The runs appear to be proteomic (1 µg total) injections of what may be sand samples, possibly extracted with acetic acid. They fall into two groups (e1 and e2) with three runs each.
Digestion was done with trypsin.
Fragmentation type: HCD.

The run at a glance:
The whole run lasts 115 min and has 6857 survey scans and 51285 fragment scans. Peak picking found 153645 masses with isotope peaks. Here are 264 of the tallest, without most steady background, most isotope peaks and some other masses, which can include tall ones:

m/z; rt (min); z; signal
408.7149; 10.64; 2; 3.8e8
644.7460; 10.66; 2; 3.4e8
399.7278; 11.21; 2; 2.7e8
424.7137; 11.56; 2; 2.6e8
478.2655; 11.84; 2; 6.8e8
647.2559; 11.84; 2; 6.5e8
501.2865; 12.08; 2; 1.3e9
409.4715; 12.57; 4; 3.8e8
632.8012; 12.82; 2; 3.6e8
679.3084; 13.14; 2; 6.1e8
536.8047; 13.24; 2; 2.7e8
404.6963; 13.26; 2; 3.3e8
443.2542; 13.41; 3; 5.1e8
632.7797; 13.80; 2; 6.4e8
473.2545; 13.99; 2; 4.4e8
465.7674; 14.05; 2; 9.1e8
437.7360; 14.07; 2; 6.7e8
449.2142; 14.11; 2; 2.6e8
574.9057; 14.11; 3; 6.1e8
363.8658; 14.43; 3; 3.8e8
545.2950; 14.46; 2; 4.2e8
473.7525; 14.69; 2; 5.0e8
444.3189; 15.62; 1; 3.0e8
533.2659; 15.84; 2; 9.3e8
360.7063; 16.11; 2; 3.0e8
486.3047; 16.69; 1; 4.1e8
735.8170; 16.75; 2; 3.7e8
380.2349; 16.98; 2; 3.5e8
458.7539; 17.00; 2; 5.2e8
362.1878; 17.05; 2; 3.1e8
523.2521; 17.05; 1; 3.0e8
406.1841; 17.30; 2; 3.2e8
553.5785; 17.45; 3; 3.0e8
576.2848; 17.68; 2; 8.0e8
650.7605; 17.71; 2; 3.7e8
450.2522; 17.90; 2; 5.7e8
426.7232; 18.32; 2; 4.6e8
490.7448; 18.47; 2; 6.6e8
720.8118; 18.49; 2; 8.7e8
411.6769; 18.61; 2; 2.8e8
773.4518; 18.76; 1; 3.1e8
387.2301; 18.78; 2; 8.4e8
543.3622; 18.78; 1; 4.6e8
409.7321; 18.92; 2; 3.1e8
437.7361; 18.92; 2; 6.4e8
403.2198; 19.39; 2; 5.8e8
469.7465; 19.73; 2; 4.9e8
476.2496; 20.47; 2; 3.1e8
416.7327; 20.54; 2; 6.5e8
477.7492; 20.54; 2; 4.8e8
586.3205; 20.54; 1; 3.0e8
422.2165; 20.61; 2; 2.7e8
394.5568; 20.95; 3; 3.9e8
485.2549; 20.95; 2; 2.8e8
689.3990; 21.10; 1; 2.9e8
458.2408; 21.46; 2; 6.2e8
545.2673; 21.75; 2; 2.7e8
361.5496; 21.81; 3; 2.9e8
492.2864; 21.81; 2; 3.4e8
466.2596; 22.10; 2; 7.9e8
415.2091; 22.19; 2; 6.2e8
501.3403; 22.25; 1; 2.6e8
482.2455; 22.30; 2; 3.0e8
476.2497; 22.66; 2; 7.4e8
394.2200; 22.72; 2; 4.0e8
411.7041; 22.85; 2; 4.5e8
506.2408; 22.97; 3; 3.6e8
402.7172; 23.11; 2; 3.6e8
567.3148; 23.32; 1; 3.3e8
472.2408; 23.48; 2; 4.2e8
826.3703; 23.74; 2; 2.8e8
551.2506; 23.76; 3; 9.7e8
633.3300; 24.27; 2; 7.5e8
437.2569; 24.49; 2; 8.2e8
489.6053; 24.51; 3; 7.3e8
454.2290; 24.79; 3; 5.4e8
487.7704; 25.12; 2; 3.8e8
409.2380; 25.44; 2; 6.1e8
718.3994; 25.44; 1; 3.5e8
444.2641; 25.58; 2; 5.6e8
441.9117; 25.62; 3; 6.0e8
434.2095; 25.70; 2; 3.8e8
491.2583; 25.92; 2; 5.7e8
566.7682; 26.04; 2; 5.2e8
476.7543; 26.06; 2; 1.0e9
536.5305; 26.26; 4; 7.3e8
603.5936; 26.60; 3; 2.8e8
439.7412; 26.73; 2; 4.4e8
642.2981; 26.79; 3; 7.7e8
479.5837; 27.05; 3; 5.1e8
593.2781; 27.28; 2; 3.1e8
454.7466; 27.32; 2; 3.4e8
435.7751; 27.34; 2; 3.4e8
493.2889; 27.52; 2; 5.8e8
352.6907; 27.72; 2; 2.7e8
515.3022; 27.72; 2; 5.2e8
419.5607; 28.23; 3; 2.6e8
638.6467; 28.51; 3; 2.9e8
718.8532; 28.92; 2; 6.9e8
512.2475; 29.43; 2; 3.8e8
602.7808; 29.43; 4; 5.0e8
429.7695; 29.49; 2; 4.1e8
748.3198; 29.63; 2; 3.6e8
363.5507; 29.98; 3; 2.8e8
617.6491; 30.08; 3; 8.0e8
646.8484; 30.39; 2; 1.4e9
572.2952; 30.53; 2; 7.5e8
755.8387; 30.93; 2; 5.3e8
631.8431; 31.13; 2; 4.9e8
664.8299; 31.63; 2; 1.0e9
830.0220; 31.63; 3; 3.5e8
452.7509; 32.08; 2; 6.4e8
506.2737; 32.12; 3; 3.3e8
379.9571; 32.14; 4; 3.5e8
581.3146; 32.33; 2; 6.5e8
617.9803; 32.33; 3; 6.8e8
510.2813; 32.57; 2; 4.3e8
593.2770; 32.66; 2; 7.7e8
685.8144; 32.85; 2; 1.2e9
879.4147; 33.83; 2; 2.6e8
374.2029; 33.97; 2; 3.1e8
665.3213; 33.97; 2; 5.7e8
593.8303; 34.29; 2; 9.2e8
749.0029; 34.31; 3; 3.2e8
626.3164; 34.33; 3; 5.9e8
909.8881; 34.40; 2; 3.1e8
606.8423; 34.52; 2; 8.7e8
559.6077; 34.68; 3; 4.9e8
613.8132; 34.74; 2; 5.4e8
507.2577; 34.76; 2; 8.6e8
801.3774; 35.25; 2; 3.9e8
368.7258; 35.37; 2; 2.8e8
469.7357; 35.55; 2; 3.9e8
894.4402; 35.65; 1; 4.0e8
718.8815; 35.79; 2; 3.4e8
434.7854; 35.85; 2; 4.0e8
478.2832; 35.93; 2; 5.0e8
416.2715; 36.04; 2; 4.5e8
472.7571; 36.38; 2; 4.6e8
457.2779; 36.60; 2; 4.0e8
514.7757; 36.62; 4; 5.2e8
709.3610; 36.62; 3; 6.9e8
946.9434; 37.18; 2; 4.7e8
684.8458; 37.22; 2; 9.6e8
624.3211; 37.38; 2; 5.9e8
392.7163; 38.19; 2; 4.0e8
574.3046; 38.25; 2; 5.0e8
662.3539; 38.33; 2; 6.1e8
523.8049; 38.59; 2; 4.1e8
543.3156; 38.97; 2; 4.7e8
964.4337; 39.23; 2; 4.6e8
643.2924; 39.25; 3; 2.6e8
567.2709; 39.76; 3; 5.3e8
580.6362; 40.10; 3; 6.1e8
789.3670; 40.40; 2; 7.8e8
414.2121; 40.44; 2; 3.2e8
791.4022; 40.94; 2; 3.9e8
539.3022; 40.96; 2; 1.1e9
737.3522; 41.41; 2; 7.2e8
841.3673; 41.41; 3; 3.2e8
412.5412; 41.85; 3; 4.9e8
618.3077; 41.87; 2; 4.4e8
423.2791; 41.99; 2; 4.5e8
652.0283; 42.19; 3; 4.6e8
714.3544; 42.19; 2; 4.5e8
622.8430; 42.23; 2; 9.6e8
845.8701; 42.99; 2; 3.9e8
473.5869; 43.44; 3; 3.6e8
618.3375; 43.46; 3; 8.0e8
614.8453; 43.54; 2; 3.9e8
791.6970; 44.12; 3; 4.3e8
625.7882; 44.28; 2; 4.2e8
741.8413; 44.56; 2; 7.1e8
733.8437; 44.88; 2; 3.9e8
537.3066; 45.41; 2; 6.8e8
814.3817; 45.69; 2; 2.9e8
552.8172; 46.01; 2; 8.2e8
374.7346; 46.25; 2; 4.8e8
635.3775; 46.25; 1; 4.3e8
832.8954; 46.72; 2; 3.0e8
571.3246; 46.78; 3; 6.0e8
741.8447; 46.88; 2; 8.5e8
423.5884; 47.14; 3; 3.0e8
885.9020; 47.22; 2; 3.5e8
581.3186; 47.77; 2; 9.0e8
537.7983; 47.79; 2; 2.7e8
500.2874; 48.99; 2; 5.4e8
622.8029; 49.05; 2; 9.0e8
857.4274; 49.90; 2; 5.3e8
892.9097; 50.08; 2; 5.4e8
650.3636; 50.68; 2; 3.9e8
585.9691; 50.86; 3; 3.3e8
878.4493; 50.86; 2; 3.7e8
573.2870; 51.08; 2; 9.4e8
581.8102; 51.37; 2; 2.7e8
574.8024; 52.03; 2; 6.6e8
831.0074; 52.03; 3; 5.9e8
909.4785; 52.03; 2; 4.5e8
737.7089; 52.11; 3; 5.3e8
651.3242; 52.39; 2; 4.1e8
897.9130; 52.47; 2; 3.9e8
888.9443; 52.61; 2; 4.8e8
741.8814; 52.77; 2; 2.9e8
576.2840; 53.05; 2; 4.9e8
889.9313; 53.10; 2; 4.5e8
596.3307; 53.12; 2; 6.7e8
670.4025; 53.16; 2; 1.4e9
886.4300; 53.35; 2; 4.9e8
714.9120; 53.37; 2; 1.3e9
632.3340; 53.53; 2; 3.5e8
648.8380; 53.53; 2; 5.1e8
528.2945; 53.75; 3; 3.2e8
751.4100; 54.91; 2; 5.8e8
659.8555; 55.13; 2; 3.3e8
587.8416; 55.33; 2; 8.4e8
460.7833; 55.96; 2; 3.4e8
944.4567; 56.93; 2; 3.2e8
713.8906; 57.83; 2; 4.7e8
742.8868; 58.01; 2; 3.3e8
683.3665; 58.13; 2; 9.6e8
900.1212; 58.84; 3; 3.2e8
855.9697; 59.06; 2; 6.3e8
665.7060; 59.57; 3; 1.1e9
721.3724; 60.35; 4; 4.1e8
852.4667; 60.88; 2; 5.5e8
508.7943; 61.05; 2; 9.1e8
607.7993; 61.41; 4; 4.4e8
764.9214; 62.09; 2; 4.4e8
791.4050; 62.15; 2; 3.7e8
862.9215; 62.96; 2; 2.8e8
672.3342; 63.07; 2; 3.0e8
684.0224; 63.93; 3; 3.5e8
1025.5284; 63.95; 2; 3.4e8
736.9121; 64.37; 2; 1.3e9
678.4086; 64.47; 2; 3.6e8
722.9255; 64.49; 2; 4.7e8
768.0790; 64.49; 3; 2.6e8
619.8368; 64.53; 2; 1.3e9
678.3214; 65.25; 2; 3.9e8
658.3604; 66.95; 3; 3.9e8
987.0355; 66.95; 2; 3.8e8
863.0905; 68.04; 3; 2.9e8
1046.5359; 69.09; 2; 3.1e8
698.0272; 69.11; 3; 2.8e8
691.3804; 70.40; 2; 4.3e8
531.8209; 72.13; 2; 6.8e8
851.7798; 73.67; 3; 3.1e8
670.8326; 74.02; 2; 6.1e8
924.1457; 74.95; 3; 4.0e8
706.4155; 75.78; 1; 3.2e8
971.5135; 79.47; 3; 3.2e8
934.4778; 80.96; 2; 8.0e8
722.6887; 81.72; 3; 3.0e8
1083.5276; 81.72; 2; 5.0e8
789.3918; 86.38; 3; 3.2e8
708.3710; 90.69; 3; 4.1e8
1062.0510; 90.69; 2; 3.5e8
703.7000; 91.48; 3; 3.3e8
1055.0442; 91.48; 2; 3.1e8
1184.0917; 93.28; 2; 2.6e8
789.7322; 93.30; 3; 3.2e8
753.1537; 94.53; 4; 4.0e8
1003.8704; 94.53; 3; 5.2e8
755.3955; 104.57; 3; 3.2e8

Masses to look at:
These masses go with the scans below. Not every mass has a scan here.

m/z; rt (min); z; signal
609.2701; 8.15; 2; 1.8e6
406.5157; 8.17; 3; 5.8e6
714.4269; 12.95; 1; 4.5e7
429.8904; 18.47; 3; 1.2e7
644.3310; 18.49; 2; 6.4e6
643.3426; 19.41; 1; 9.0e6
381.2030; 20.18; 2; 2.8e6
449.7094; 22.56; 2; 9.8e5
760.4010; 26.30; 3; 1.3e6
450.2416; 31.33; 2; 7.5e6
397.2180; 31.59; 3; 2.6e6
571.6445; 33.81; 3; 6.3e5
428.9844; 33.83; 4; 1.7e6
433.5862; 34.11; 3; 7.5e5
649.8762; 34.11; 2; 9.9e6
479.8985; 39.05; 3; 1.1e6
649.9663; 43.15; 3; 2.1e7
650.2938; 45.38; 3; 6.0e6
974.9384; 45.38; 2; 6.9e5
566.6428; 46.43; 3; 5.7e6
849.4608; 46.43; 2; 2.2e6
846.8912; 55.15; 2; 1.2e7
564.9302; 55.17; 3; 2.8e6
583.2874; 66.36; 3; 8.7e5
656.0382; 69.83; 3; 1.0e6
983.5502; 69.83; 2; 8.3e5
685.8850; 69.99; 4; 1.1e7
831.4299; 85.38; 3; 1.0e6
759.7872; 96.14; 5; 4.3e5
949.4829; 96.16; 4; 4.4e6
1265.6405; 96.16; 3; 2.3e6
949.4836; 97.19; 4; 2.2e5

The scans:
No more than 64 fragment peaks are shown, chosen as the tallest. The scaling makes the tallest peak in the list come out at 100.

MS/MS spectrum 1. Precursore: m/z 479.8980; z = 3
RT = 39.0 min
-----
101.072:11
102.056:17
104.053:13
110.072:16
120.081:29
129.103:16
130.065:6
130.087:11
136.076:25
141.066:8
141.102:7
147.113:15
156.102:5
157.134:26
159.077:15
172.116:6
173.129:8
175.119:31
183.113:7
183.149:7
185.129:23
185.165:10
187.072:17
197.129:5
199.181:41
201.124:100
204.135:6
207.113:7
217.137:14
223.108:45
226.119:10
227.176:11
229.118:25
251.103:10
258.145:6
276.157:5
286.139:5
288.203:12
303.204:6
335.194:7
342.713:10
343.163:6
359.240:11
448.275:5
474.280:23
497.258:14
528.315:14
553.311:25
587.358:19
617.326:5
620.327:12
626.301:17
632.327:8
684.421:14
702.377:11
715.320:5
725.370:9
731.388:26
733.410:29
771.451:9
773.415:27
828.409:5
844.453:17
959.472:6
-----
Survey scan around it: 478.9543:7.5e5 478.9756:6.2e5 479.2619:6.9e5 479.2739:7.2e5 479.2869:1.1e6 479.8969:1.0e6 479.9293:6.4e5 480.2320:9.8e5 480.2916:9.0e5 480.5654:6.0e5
Labelled peaks: 223.108 [a2], 175.119 [y1], 120.081 [imm F], 136.076 [imm Y], 102.056 [imm E], 626.301 [y6], 110.072 [imm H], 497.258 [y5], 251.103 [b2], 725.370 [y7], 959.472 [y9], 286.139 [int. VEG]
First choice: SYVESFVEGAHGR
Assignment confidence: 99%
Likely also present: LAADLDALR (2+, m/z 479.27): 185.129 [b2], 288.203 [y2], 359.240 [y3], 702.377 [y6], 773.415 [y7], 844.453 [y8]

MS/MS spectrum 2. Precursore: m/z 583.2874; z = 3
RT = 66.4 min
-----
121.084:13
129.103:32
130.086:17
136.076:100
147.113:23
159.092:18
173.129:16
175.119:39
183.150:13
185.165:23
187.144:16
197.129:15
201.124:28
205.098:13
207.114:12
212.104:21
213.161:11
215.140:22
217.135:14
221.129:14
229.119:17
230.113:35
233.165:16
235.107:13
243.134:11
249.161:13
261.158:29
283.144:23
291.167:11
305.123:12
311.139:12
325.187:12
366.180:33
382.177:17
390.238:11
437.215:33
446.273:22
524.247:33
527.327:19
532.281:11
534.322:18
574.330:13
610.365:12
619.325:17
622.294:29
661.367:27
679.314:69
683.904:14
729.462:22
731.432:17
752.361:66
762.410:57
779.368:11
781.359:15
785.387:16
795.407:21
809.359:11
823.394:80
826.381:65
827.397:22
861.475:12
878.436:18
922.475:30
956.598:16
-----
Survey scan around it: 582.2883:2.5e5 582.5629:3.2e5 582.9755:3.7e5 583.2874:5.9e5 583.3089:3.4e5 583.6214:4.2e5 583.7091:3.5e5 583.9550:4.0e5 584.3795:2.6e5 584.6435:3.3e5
Labelled peaks: none
First choice: unknown

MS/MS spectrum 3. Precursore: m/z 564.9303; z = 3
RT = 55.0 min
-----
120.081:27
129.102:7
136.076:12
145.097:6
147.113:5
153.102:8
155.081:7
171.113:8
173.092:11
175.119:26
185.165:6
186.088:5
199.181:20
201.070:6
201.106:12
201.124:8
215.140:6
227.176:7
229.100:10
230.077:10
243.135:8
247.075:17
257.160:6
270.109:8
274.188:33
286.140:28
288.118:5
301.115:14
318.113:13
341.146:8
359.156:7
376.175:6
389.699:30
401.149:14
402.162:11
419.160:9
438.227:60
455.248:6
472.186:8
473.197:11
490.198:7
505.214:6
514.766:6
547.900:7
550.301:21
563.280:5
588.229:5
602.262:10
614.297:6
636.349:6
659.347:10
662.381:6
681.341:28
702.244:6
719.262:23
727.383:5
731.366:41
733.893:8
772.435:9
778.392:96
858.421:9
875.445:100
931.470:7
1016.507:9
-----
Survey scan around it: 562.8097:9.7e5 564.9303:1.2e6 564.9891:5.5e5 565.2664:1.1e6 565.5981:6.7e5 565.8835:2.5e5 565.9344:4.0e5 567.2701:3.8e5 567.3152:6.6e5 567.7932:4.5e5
Labelled peaks: 875.445 [y7], 778.392 [y6], 438.227 [y7^2], 274.188 [y2], 389.699 [y6^2], 681.341 [y5], 120.081 [imm F], 175.119 [y1], 719.262 [b7], 550.301 [y4], 247.075 [b2], 301.115 [int. AND], 401.149 [b4-H2O], 318.113 [b3], 201.106 [int. PM-CO], 173.092 [int. AT], 402.162 [int. TAND], 230.077 [int. ND], 229.100 [int. PM], 602.262 [int. PPMFE], 419.160 [b4], 858.421 [y7-NH3], 270.109 [int. DAT-H2O], 472.186 [b5-H2O], 155.081 [int. AT-H2O], 490.198 [b5], 359.156 [int. DATA], 257.160 [y2-NH3], 145.097 [int. AT-CO], 702.244 [b7-NH3], 505.214 [int. PMFE], 288.118 [int. DAT], 186.088 [int. AN]
First choice: MDATANDVPPMFEVR
Assignment confidence: 99%
Likely also present: LGDLPAWMAR (2+, m/z 565.30): 171.113 [b2], 286.140 [b3], 563.280 [y4], 731.366 [y6], 1016.507 [y9]

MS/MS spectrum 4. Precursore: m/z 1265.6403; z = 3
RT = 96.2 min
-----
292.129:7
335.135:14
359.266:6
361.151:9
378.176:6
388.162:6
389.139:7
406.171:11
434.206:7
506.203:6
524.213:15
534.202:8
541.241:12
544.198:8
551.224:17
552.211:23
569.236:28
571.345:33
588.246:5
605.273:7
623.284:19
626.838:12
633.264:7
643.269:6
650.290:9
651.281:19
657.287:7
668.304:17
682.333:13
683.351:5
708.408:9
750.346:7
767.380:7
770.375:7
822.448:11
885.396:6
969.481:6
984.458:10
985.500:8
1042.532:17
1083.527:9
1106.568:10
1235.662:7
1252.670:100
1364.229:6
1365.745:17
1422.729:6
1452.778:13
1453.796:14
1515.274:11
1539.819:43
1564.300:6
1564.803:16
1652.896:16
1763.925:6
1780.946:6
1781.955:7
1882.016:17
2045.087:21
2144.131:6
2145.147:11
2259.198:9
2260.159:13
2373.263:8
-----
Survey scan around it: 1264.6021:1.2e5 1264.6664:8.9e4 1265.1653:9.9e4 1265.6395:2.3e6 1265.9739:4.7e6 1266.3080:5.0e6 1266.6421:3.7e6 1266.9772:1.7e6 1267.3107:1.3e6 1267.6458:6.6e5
Labelled peaks: 1252.670 [y11], 1539.819 [y14], 571.345 [y5], 569.236 [b5], 552.211 [b5-NH3], 2045.087 [y18], 651.281 [b6-NH3], 551.224 [b5-H2O], 1042.532 [y9], 1882.016 [y17], 1365.745 [y12], 668.304 [b6], 1564.803 [y29^2 M+1], 1652.896 [y15], 335.135 [int. GNY], 1452.778 [y13], 682.333 [int. PLGYNH], 541.241 [a5], 626.838 [y11^2], 406.171 [b4], 2145.147 [y19 M+1], 822.448 [y7], 708.408 [y6], 650.290 [b6-H2O], 2259.198 [y20], 985.500 [y8], 750.346 [b7-NH3], 389.139 [b4-NH3], 1781.955 [y16 M+1], 434.206 [int. GNYV], 767.380 [b7], 292.129 [b3], 1235.662 [y11-NH3], 1564.300 [y29^2], 1763.925 [y16-NH3], 1364.229 [y25^2], 2144.131 [y19], 378.176 [a4], 359.266 [y3], 1780.946 [y16], 388.162 [b4-H2O]
First choice: SFGNYVVDADGNALLDVYTQISSLPLGYNHPDLVK
Assignment confidence: 99%

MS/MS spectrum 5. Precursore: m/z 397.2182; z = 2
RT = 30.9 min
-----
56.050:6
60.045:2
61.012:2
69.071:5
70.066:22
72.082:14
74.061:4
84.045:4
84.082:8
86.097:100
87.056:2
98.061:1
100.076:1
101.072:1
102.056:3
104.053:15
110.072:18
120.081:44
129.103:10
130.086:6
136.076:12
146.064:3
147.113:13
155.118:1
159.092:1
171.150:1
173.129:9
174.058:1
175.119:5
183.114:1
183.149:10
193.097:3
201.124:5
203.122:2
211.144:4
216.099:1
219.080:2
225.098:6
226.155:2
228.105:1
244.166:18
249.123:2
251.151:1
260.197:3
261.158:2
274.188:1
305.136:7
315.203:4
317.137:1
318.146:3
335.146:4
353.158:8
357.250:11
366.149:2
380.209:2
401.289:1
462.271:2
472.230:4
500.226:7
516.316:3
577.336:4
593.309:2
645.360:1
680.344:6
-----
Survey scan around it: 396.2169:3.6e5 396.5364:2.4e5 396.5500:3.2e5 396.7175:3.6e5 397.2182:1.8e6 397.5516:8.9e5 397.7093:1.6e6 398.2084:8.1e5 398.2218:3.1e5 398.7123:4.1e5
Labelled peaks: 86.097 [imm L/I], 120.081 [imm F], 70.066 [imm P], 244.166 [y2], 104.053 [imm M], 147.113 [y1], 129.103 [y1-H2O], 173.129 [a2], 84.082 [imm K-NH3], 130.086 [y1-NH3], 680.344 [y6], 201.124 [b2], 315.203 [y3], 593.309 [y5], 366.149 [int. SMF], 226.155 [y2-H2O], 219.080 [int. SM], 462.271 [y4], 60.045 [imm S], 183.114 [b2-H2O]
First choice: LSMFAPK
Assignment confidence: 99%
Likely also present: HSQFIGYPIK (3+, m/z 397.22): 225.098 [b2], 260.197 [y2], 353.158 [b3], 357.250 [y3], 500.226 [b4], 577.336 [y5]

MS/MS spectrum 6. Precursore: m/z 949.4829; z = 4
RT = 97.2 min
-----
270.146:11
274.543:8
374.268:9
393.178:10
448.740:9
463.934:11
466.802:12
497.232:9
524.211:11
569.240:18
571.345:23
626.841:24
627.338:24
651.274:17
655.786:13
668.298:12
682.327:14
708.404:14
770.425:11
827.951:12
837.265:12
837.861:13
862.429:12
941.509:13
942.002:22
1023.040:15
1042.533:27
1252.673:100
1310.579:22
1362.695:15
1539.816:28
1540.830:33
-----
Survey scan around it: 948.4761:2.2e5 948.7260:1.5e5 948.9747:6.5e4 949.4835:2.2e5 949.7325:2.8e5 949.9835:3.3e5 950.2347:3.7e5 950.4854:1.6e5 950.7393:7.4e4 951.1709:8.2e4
The same neutral mass as scan 4, in a different charge state. The peaks in common include scan 4's b5, b6, y5, y6, y9, y11, y11^2 and y14.
Labelled peaks: 1252.673 [y11], 1540.830 [y14 M+1], 1539.816 [y14], 1042.533 [y9], 627.338 [y11^2 M+1], 626.841 [y11^2], 571.345 [y5], 942.002 [y17^2 M+1], 1310.579 [b13], 569.240 [b5], 651.274 [b6-NH3], 1023.040 [y18^2], 708.404 [y6], 682.327 [int. PLGYNH], 941.509 [y17^2], 668.298 [b6], 393.178 [int. YTQ]
First choice: SFGNYVVDADGNALLDVYTQISSLPLGYNHPDLVK
Assignment confidence: 90%

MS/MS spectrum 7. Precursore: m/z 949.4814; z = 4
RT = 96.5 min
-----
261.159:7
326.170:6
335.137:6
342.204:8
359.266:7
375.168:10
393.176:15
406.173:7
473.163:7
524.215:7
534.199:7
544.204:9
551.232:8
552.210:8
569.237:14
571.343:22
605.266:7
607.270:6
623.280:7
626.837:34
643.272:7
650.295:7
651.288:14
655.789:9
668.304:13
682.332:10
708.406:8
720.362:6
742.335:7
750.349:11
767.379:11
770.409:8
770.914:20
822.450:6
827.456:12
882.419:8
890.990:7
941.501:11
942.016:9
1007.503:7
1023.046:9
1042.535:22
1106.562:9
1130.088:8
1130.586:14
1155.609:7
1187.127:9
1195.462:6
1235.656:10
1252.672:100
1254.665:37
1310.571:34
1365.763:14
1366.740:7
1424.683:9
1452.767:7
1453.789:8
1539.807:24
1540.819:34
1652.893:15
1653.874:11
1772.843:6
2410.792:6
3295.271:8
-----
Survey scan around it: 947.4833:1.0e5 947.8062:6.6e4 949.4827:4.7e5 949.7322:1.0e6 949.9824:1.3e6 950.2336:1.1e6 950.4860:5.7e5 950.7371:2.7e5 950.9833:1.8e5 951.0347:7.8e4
The same neutral mass as scan 4, at another charge and at about the same time. The peaks in common include scan 4's y7, y9, y11, y11^2, y12, y13, y14 and y15.
Labelled peaks: 1252.672 [y11], 626.837 [y11^2], 1310.571 [b13], 1540.819 [y14 M+1], 1539.807 [y14], 1042.535 [y9], 571.343 [y5], 1652.893 [y15], 393.176 [int. YTQ], 651.288 [b6-NH3], 1130.586 [y31^3], 569.237 [b5], 1365.763 [y12], 668.304 [b6], 767.379 [b7], 750.349 [b7-NH3], 941.501 [y17^2], 682.332 [int. PLGYNH], 1235.656 [y11-NH3], 375.168 [int. YTQ-H2O], 1023.046 [y18^2], 342.204 [int. LLD], 551.232 [b5-H2O], 770.409 [y14^2], 1130.088 [y20^2], 708.406 [y6], 552.210 [b5-NH3], 1155.609 [y10], 359.266 [y3], 1452.767 [y13], 890.990 [y16^2], 650.295 [b6-H2O], 406.173 [b4], 822.450 [y7], 326.170 [int. PDL], 335.137 [int. GNY]
First choice: SFGNYVVDADGNALLDVYTQISSLPLGYNHPDLVK
Assignment confidence: 99%

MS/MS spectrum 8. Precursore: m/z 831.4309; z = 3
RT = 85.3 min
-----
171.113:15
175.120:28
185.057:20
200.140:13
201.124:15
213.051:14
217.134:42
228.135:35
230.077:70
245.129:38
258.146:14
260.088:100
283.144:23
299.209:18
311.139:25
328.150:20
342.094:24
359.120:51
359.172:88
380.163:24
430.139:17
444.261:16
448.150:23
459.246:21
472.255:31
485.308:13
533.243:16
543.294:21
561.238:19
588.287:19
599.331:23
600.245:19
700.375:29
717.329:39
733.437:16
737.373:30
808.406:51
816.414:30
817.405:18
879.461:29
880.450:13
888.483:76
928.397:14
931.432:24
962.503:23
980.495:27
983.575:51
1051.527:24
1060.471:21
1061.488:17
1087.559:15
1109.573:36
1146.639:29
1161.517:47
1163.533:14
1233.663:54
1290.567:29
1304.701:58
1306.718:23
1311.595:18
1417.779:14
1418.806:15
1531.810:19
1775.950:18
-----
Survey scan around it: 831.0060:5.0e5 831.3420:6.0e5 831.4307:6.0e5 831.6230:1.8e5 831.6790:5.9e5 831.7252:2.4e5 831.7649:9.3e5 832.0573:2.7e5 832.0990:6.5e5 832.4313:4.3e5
Labelled peaks: 260.088 [b3], 359.172 [int. PFN], 888.483 [y16^2], 1304.701 [y12], 1233.663 [y11], 983.575 [y9], 717.329 [b8], 228.135 [int. GLG], 472.255 [int. PFNL], 700.375 [y6], 1146.639 [y10], 879.461 [y16-H2O^2], 448.150 [b5], 599.331 [y5], 543.294 [int. PFNLA], 600.245 [b7-H2O], 561.238 [b6], 1531.810 [y14], 1775.950 [y16], 430.139 [b5-H2O], 444.261 [y4-H2O], 533.243 [a6], 201.124 [y2-NH3], 1417.779 [y13], 200.140 [y2-H2O]
First choice: SGDMGLGVPFNLASYGLLTHMIAK
Assignment confidence: 99%
Likely also present: DNEFMTADNYETEDVEEFHR (3+, m/z 831.01): 175.120 [y1], 230.077 [b2], 359.120 [b3], 459.246 [y3], 588.287 [y4], 931.432 [y7], 1060.471 [y8], 1161.517 [y9], 1290.567 [y10]

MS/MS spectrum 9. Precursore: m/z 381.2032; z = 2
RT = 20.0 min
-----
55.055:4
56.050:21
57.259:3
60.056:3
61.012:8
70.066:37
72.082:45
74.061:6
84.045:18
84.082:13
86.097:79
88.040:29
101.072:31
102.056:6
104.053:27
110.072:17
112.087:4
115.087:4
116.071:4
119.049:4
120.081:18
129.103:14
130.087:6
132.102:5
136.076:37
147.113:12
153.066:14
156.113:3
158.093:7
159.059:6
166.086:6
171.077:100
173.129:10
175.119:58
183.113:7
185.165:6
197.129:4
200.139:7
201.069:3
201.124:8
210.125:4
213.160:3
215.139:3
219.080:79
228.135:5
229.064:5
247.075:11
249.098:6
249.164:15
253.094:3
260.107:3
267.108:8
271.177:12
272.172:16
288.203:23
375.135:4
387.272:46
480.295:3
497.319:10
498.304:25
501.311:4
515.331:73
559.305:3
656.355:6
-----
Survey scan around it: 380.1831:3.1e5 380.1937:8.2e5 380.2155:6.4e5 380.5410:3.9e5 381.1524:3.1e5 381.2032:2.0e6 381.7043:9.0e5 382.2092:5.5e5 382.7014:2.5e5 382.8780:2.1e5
Labelled peaks: 86.097 [imm L/I], 219.080 [a2], 515.331 [y5], 175.119 [y1], 387.272 [y3], 72.082 [imm V], 104.053 [imm M], 498.304 [y5-NH3], 288.203 [y2], 271.177 [y2-NH3], 247.075 [b2], 158.093 [y1-NH3], 185.165 [int. VI-CO], 228.135 [int. GAV], 229.064 [b2-H2O], 375.135 [b4], 112.087 [imm R-NH3], 213.160 [int. VI]
First choice: [Acetyl]-M[Oxidation]GGAVIR
Assignment confidence: 45%

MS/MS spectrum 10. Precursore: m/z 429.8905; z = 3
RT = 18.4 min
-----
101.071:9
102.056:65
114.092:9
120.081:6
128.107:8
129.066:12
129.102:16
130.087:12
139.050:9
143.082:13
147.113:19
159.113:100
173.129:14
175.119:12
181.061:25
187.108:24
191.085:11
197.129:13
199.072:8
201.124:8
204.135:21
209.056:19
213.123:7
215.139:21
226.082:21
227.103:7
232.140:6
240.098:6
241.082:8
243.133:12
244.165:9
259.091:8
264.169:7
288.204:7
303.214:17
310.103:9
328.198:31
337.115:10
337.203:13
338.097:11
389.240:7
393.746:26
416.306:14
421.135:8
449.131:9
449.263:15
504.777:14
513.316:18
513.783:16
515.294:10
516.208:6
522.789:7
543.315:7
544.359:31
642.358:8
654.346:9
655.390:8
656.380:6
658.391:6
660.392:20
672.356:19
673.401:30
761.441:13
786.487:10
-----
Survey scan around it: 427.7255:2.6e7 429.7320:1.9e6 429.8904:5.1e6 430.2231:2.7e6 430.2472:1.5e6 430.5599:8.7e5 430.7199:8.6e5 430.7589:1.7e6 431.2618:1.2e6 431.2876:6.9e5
Labelled peaks: 102.056 [a1], 544.359 [y4], 328.198 [y5-H2O^2], 673.401 [y5], 393.746 [y6^2], 226.082 [b2-H2O], 147.113 [y1], 303.214 [y2], 129.102 [y1-H2O], 513.783 [y8-H2O^2], 449.263 [y7-H2O^2], 337.203 [y5^2], 130.087 [y1-NH3], 786.487 [y6], 101.071 [imm Q], 655.390 [y5-H2O], 264.169 [y4-NH3^2], 522.789 [y8^2], 656.380 [y5-NH3]
First choice: ENEELEQIRK
Assignment confidence: 99%

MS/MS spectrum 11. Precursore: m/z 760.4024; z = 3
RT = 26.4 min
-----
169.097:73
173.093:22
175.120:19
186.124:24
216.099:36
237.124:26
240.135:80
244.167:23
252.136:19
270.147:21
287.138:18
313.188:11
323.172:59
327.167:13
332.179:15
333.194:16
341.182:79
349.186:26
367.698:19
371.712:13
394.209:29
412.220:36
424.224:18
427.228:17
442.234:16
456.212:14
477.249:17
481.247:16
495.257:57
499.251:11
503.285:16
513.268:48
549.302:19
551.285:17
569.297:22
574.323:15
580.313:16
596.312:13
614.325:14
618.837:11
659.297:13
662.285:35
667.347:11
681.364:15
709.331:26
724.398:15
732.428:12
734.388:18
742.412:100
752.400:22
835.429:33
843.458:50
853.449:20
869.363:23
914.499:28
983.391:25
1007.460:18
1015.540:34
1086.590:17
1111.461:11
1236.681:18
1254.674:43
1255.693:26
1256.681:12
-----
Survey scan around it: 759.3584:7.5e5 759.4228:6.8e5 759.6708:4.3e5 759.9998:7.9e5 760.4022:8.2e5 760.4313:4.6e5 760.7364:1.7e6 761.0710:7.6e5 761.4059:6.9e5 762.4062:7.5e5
Labelled peaks: 742.412 [y8], 240.135 [int. PAA], 341.182 [b4], 169.097 [int. PA], 323.172 [b4-H2O], 495.257 [b6-H2O], 843.458 [y9], 513.268 [b6], 1254.674 [y14], 412.220 [b5], 1015.540 [y11], 835.429 [y19^2], 394.209 [b5-H2O], 914.499 [y10], 244.167 [y2], 752.400 [b9], 173.093 [b2], 270.147 [b3], 853.449 [b10], 252.136 [b3-H2O], 734.388 [b9-H2O], 1236.681 [y14-H2O], 1086.590 [y12], 503.285 [y5], 574.323 [y6], 681.364 [b8], 724.398 [y8-H2O], 371.712 [y8^2], 313.188 [a4], 618.837 [y14-H2O^2], 499.251 [int. PAATGT]
First choice: ATPAATPAATATPAATATPAATGTPK
Assignment confidence: 99%

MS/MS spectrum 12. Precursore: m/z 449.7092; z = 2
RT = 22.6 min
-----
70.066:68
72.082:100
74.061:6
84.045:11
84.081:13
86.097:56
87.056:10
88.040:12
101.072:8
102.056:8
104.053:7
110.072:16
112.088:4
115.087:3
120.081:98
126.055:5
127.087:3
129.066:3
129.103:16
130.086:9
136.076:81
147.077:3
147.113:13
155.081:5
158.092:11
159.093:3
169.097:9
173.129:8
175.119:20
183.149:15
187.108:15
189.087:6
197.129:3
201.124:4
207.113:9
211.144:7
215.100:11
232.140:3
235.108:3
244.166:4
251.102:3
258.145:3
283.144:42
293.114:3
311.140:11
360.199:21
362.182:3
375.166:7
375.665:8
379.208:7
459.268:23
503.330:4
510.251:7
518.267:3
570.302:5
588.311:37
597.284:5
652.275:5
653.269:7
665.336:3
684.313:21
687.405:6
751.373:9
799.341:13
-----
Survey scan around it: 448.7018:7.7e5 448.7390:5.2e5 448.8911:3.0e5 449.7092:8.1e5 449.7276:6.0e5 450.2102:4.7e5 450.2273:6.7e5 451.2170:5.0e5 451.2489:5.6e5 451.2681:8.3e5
Labelled peaks: 72.082 [imm V], 120.081 [imm F], 684.313 [y6], 175.119 [y1], 187.108 [a2], 799.341 [y7], 88.040 [imm D], 158.092 [y1-NH3], 215.100 [b2], 510.251 [y4], 104.053 [imm M], 379.208 [y3], 597.284 [y5], 112.088 [imm R-NH3], 362.182 [y3-NH3]
First choice: VDSSMGFR
Assignment confidence: 99%

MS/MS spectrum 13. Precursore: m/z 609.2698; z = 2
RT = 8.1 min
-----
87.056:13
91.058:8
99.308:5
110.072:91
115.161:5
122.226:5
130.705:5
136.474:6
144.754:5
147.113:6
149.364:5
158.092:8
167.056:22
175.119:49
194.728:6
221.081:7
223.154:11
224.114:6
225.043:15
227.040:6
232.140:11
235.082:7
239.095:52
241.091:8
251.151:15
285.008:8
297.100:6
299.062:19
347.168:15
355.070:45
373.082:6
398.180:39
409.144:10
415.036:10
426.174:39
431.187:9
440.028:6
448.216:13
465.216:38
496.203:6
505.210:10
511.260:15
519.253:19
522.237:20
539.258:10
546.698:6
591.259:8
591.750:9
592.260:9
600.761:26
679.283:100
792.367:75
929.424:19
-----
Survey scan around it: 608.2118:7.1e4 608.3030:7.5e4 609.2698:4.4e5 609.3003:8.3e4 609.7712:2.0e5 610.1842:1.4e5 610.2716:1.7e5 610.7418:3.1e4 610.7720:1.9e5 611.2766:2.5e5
Labelled peaks: 679.283 [y6], 110.072 [imm H], 792.367 [y7], 175.119 [y1], 398.180 [a4], 426.174 [b4], 465.216 [y8^2], 600.761 [prec-NH3^2], 522.237 [y9^2], 929.424 [y8], 519.253 [y5], 347.168 [y3], 251.151 [int. HL], 511.260 [a5], 87.056 [imm N], 448.216 [y4], 223.154 [int. HL-CO], 539.258 [b5], 409.144 [b4-NH3], 431.187 [y4-NH3], 158.092 [y1-NH3]
First choice: SSNHLC[Carbamidomethyl]ATGDR
Assignment confidence: 99%

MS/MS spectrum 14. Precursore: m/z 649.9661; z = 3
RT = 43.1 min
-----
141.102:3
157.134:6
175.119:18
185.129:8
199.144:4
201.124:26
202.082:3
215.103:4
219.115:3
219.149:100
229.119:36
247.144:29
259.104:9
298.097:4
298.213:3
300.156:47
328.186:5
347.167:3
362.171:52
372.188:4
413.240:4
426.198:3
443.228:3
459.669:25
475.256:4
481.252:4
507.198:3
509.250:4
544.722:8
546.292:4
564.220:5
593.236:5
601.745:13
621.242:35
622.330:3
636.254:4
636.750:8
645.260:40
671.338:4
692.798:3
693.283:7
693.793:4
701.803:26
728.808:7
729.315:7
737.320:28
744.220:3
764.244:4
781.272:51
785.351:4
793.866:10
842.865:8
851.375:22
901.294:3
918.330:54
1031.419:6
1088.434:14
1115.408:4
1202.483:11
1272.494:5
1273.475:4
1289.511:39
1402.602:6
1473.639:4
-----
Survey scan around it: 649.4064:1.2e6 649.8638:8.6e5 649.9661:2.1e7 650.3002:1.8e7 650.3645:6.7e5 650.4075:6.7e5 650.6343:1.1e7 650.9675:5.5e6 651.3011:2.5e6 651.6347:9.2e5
Labelled peaks: 219.149 [a2], 918.330 [y8], 362.171 [b3], 781.272 [y7], 300.156 [int. DLA], 645.260 [y12^2], 1289.511 [y12], 229.119 [int. DL], 621.242 [y6], 247.144 [b2], 737.320 [y14^2], 201.124 [int. IS], 701.803 [y13^2], 459.669 [y8^2], 851.375 [y16^2], 175.119 [y1], 1088.434 [y10], 601.745 [y11^2], 1202.483 [y11], 793.866 [y15^2], 259.104 [int. SNG], 636.750 [y12-NH3^2], 842.865 [y16-NH3^2], 185.129 [int. LA], 544.722 [y10^2], 693.283 [y13-NH3^2], 729.315 [y14-NH3^2 M+1], 728.808 [y14-NH3^2], 1031.419 [y9], 157.134 [int. LA-CO], 1402.602 [y13], 593.236 [y11-NH3^2], 564.220 [y5], 1272.494 [y12-NH3], 328.186 [int. VDL], 372.188 [int. ISNG], 636.254 [y12-H2O^2], 1473.639 [y14], 764.244 [y7-NH3], 298.097 [int. HC[Carbamidomethyl]], 475.256 [b4], 413.240 [int. DLAI], 215.103 [int. VD], 546.292 [b5], 785.351 [y15-NH3^2], 507.198 [y4], 202.082 [int. SN], 692.798 [y13-H2O^2], 347.167 [y3], 298.213 [int. LAI]
First choice: FVDLAISNGLHC[Carbamidomethyl]GGC[Carbamidomethyl]GDR
Assignment confidence: 99%

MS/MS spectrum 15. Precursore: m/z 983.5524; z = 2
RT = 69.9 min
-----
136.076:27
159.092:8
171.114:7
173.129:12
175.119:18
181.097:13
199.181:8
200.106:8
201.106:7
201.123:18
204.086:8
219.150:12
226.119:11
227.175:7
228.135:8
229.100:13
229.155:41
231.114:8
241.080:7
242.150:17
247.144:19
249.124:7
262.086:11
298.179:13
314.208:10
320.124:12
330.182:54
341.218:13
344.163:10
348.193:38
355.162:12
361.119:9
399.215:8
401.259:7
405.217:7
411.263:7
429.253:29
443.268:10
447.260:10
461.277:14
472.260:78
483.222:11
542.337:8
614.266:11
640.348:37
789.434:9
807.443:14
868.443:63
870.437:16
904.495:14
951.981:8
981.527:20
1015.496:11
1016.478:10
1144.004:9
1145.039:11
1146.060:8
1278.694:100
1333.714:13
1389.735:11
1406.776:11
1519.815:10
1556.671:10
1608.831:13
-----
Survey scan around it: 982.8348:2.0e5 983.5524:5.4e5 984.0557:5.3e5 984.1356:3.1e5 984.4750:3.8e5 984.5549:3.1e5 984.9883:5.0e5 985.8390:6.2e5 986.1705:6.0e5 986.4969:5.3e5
Labelled peaks: 1278.694 [y12], 472.260 [y4], 868.443 [y8], 330.182 [b3-H2O], 348.193 [b3], 640.348 [y6], 429.253 [b4-H2O], 981.527 [y9], 247.144 [b2], 201.123 [int. TV], 242.150 [int. LQ], 461.277 [int. FTVL], 229.100 [int. PM], 341.218 [int. VLQ], 298.179 [int. PTV], 219.150 [a2], 173.129 [int. TV-CO], 1389.735 [y13-NH3], 226.119 [int. QP], 314.208 [int. TVL], 447.260 [b4], 231.114 [int. FT-H2O], 542.337 [b5-H2O], 201.106 [int. PM-CO], 249.124 [int. FT], 411.263 [int. PTVI]
First choice: VFTVLQPTVIPMPAPPMK
Assignment confidence: 99%

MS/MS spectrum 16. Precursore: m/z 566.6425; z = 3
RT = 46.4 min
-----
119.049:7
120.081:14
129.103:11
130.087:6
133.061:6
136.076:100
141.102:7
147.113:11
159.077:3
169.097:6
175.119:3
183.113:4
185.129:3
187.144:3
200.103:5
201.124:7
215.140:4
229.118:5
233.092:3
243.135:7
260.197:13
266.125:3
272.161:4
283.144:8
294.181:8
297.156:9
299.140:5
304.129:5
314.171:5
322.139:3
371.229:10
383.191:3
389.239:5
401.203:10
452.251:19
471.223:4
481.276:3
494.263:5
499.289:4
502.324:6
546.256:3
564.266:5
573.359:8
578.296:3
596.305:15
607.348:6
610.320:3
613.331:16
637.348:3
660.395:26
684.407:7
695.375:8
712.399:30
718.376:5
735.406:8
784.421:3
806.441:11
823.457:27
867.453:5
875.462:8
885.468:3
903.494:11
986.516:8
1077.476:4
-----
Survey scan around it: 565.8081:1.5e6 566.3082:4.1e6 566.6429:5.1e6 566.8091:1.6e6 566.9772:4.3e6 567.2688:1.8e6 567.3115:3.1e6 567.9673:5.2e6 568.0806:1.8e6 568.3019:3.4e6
Labelled peaks: 136.076 [imm Y], 712.399 [b7], 823.457 [y7], 660.395 [y6], 613.331 [b6], 596.305 [b6-NH3], 260.197 [y2], 147.113 [y1], 129.103 [y1-H2O], 401.203 [int. SALE], 371.229 [b3], 986.516 [y8], 573.359 [y5], 875.462 [b8], 695.375 [b7-NH3], 684.407 [a7], 243.135 [int. LE], 130.087 [y1-NH3], 502.324 [y4], 314.171 [int. LEA], 304.129 [int. YSA-H2O], 389.239 [y3], 499.289 [b5], 215.140 [int. LE-CO], 272.161 [int. SAL], 185.129 [int. AL], 322.139 [int. YSA], 159.077 [int. SA], 481.276 [b5-H2O]
First choice: KLEAGNVYYSALEIK
Assignment confidence: 99%

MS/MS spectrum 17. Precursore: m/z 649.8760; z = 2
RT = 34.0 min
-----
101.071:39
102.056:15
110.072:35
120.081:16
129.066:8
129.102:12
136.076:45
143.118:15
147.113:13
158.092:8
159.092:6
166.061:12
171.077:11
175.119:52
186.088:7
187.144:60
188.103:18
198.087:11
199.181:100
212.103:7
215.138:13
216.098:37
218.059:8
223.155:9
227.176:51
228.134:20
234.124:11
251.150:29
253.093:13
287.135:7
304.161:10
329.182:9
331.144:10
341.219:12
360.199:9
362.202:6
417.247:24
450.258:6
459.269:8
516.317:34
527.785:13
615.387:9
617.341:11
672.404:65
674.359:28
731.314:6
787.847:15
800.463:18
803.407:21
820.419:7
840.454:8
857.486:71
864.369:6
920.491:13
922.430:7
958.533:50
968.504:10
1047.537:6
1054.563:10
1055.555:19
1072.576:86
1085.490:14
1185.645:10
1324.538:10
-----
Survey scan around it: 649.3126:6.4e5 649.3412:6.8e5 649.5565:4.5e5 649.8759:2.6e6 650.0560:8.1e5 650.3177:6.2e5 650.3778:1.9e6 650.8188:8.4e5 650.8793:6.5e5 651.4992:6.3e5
Labelled peaks: 199.181 [a2], 1072.576 [y10], 857.486 [y8], 672.404 [y6], 175.119 [y1], 227.176 [b2], 958.533 [y9], 101.071 [imm Q], 216.098 [int. NT], 516.317 [y4], 417.247 [y3], 228.134 [int. LN], 1055.555 [y10-NH3], 188.103 [int. NT-CO], 800.463 [y7], 102.056 [imm E], 527.785 [y10-H2O^2], 341.219 [b3], 198.087 [int. NT-H2O], 304.161 [y2], 1054.563 [y10-H2O], 615.387 [y5], 329.182 [int. LNT], 840.454 [y8-NH3], 158.092 [y1-NH3], 287.135 [y2-NH3], 186.088 [int. GQ]
First choice: ILNTGQGVVLER
Assignment confidence: 99%

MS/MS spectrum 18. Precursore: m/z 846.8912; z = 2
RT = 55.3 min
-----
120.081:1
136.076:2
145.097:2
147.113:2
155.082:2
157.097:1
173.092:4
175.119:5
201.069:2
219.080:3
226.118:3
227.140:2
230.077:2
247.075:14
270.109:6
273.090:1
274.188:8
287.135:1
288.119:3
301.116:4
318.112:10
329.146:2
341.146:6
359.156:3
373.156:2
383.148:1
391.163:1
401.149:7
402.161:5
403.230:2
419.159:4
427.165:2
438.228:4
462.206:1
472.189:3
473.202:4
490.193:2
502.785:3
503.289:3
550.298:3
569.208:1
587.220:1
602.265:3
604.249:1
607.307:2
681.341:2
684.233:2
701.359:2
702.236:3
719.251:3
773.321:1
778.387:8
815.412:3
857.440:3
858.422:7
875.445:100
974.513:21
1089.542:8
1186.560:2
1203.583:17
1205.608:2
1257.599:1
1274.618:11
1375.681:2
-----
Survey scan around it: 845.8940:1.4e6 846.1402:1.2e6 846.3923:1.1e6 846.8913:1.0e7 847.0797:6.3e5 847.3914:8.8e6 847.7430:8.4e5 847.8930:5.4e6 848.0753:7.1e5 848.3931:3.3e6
The same neutral mass as scan 3, at another charge and at about the same time. Recurring here: scan 3's b5, y1, y2, y4, y5, y6, y7 and y7^2.
Labelled peaks: 875.445 [y7], 974.513 [y8], 1203.583 [y10], 247.075 [b2], 1274.618 [y11], 318.112 [b3], 1089.542 [y9], 778.387 [y6], 274.188 [y2], 401.149 [b4-H2O], 858.422 [y7-NH3], 270.109 [int. DAT-H2O], 175.119 [y1], 402.161 [int. TAND], 419.159 [b4], 301.116 [int. AND], 438.228 [y7^2], 173.092 [int. AT], 288.119 [int. DAT], 472.189 [b5-H2O], 359.156 [int. DATA], 702.236 [b7-NH3], 602.265 [int. PPMFE], 550.298 [y4], 219.080 [a2], 857.440 [y7-H2O], 1375.681 [y12], 403.230 [y3], 230.077 [int. ND], 1186.560 [y10-NH3], 490.193 [b5], 155.082 [int. AT-H2O], 145.097 [int. AT-CO], 681.341 [y5], 329.146 [int. NDV], 587.220 [b6-NH3], 287.135 [int. TAN], 391.163 [a4], 1257.599 [y11-NH3], 120.081 [imm F]
First choice: MDATANDVPPMFEVR
Assignment confidence: 99%

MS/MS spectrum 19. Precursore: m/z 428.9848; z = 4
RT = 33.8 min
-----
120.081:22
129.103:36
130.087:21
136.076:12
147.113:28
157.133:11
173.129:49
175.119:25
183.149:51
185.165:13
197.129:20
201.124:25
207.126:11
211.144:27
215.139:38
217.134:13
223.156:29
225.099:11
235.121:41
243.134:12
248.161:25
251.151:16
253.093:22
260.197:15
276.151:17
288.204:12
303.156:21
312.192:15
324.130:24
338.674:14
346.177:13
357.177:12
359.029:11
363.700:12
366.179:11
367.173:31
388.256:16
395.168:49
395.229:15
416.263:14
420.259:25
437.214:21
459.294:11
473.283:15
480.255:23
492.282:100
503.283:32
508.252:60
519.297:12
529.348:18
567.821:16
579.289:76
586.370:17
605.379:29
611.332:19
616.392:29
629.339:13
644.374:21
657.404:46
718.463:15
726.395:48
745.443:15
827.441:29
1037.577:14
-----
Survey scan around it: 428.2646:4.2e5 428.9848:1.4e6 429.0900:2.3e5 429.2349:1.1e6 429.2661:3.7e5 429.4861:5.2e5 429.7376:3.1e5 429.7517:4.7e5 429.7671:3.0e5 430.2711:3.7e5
Labelled peaks: 492.282 [y4], 579.289 [b6], 508.252 [b5], 395.168 [b4], 726.395 [y6], 129.103 [y1-H2O], 367.173 [a4], 827.441 [y7], 147.113 [y1], 248.161 [y2], 324.130 [int. ADH], 480.255 [a5], 120.081 [imm F], 130.087 [y1-NH3], 437.214 [int. ADHI], 567.821 [y10^2], 312.192 [int. PIT], 395.229 [y3], 1037.577 [y9], 338.674 [b7^2], 629.339 [y5], 346.177 [int. PFT], 519.297 [y9^2], 363.700 [y6^2], 366.179 [int. DHI]
First choice: AADHIAPPITPHPFTK
Assignment confidence: 99%

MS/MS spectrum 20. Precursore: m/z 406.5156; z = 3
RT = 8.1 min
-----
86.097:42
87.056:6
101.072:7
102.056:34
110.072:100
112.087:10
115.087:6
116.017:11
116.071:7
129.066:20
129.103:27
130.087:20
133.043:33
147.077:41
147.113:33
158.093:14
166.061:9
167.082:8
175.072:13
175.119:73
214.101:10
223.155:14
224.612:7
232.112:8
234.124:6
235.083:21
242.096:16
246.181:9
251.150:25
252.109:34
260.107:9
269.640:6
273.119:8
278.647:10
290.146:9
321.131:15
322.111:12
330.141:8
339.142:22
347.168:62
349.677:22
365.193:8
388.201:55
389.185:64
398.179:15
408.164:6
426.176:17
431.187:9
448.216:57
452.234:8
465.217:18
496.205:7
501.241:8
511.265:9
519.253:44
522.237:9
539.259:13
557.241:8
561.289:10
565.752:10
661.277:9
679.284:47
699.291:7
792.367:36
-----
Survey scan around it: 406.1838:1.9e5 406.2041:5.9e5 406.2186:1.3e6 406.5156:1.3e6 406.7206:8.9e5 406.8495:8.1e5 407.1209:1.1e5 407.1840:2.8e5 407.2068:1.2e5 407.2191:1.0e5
Same neutral mass as scan 13, in a different charge state and at about the same time. The peaks in common include that scan's y1, y3, y4, y5, y6, y7, y8^2 and y9^2.
Labelled peaks: 110.072 [imm H], 175.119 [y1], 347.168 [y3], 448.216 [y4], 679.284 [y6], 519.253 [y5], 86.097 [imm L/I], 147.077 [a2], 792.367 [y7], 252.109 [int. NH], 133.043 [imm C(cam)], 251.150 [int. HL], 339.142 [int. SNH], 465.217 [y8^2], 426.176 [b4], 321.131 [int. SNH-H2O], 398.179 [a4], 158.093 [y1-NH3], 223.155 [int. HL-CO], 539.259 [b5], 175.072 [b2], 112.087 [imm R-NH3], 565.752 [y10^2], 431.187 [y4-NH3], 290.146 [y2], 661.277 [y6-H2O], 511.265 [a5], 522.237 [y9^2], 273.119 [y2-NH3], 501.241 [y5-H2O], 330.141 [y3-NH3], 557.241 [y10-NH3^2], 365.193 [int. NHL], 699.291 [b6], 224.612 [y4^2], 87.056 [imm N], 408.164 [b4-H2O]
First choice: SSNHLC[Carbamidomethyl]ATGDR
Assignment confidence: 99%

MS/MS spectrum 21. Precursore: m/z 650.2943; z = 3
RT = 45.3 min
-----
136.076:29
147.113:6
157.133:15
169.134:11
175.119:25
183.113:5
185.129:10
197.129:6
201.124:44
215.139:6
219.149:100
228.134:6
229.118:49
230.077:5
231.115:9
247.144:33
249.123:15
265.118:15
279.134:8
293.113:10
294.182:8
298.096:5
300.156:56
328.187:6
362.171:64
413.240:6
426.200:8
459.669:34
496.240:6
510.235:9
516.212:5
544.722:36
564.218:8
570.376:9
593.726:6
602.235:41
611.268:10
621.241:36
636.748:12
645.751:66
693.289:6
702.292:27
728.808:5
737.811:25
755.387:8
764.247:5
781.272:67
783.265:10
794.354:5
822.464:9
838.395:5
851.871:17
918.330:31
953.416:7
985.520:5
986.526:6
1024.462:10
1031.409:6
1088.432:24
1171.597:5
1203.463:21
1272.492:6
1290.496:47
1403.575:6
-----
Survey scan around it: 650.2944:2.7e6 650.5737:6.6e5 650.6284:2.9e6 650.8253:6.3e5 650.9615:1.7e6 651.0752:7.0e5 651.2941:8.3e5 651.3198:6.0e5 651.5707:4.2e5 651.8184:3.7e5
Compared with scan 14, this peptide measures about 0.98 Da heavier. Shared peaks include that scan's y5, y6, y7, y8, y8^2, y9, y10 and y10^2. Shifted by that mass, divided by the ion's charge: scan 14's y11 to 1203.463, y11^2 to 602.235, y12 to 1290.496, y12^2 to 645.751, y13 to 1403.575.
Labelled peaks: 219.149 [a2], 781.272 [y7], 645.751 [y12^2], 362.171 [b3], 300.156 [int. DLA], 229.118 [int. DL], 1290.496 [y12], 201.124 [int. IS], 602.235 [y11^2], 621.241 [y6], 544.722 [y10^2], 459.669 [y8^2], 247.144 [b2], 918.330 [y8], 702.292 [y13^2], 737.811 [y14^2], 175.119 [y1], 1088.432 [y10], 1203.463 [y11], 851.871 [y16^2], 157.133 [int. LA-CO], 636.748 [y12-H2O^2], 185.129 [int. LA], 564.218 [y5], 328.187 [int. VDL], 593.726 [y11-NH3^2], 1403.575 [y13], 1031.409 [y9], 1272.492 [y12-H2O], 413.240 [int. DLAI], 693.289 [y13-H2O^2], 794.354 [y15^2], 728.808 [y14-H2O^2], 183.113 [int. IS-H2O], 516.212 [y9^2], 764.247 [y7-NH3], 298.096 [int. HC[Carbamidomethyl]]
First choice: FVDLAISN[Deamidated]GLHC[Carbamidomethyl]GGC[Carbamidomethyl]GDR
Assignment confidence: 99%

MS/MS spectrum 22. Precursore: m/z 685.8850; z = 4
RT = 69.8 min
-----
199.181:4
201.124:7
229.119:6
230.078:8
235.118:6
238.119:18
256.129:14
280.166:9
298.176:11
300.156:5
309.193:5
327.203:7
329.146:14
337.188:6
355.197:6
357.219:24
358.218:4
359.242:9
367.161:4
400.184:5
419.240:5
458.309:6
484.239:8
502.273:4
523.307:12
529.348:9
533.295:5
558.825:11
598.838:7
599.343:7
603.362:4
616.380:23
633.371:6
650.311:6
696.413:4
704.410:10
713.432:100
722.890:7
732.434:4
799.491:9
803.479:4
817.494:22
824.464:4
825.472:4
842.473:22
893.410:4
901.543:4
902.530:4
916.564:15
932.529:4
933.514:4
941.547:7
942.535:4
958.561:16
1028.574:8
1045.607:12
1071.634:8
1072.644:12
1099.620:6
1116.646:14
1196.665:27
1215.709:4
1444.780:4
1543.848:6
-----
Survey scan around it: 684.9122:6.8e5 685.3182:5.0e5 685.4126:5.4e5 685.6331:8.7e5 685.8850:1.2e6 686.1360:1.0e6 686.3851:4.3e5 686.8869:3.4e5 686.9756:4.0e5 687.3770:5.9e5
Labelled peaks: 713.432 [y7], 1196.665 [y12], 357.219 [y7^2], 616.380 [y6], 842.473 [y8], 817.494 [b8], 238.119 [int. PAS-H2O], 916.564 [b9], 256.129 [int. PAS], 1116.646 [b11], 329.146 [int. VND], 1045.607 [b10], 523.307 [b10^2], 558.825 [b11^2], 704.410 [b7], 529.348 [y5], 799.491 [b8-H2O], 359.242 [y3], 1028.574 [y10], 484.239 [int. PASVE], 230.078 [int. ND], 722.890 [b14^2], 201.124 [int. VE-CO], 599.343 [y12^2 M+1], 598.838 [y12^2], 941.547 [y9], 229.119 [int. VE], 355.197 [int. VPAS], 458.309 [y4], 235.118 [int. PH], 633.371 [int. PHLATL], 1543.848 [b15], 1099.620 [y11], 400.184 [int. AVND], 300.156 [int. VEA], 419.240 [b4], 825.472 [y8-H2O M+1], 824.464 [y8-H2O], 603.362 [b6], 696.413 [y7-NH3], 1444.780 [b14], 1215.709 [b12]
First choice: IAPHLATLVEAVNDVPASVEPSAVALR selected as M+1
Assignment confidence: 99%

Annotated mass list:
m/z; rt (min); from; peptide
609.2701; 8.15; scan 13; SSNHLC[Carbamidomethyl]ATGDR
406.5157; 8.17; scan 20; SSNHLC[Carbamidomethyl]ATGDR
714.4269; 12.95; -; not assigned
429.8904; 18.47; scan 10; ENEELEQIRK
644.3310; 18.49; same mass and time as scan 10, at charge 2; ENEELEQIRK
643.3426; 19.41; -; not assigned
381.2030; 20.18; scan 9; [Acetyl]-M[Oxidation]GGAVIR (only a guess)
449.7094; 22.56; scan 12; VDSSMGFR
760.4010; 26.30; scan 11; ATPAATPAATATPAATATPAATGTPK
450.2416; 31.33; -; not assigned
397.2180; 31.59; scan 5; LSMFAPK
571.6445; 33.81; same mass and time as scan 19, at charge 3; AADHIAPPITPHPFTK
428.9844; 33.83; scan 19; AADHIAPPITPHPFTK
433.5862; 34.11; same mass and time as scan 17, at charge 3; ILNTGQGVVLER
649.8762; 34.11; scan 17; ILNTGQGVVLER
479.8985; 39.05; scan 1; SYVESFVEGAHGR
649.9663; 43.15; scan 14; FVDLAISNGLHC[Carbamidomethyl]GGC[Carbamidomethyl]GDR
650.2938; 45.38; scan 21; FVDLAISN[Deamidated]GLHC[Carbamidomethyl]GGC[Carbamidomethyl]GDR
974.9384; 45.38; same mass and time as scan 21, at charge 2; FVDLAISN[Deamidated]GLHC[Carbamidomethyl]GGC[Carbamidomethyl]GDR
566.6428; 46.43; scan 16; KLEAGNVYYSALEIK
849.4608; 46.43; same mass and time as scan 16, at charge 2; KLEAGNVYYSALEIK
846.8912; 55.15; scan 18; MDATANDVPPMFEVR
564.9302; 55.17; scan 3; MDATANDVPPMFEVR
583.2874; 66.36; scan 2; not assigned
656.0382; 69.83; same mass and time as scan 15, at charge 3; VFTVLQPTVIPMPAPPMK
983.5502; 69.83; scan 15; VFTVLQPTVIPMPAPPMK
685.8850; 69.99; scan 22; IAPHLATLVEAVNDVPASVEPSAVALR selected as M+1
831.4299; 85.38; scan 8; SGDMGLGVPFNLASYGLLTHMIAK
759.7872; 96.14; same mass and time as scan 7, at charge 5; SFGNYVVDADGNALLDVYTQISSLPLGYNHPDLVK
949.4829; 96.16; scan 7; SFGNYVVDADGNALLDVYTQISSLPLGYNHPDLVK
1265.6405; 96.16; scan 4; SFGNYVVDADGNALLDVYTQISSLPLGYNHPDLVK
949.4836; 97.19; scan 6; SFGNYVVDADGNALLDVYTQISSLPLGYNHPDLVK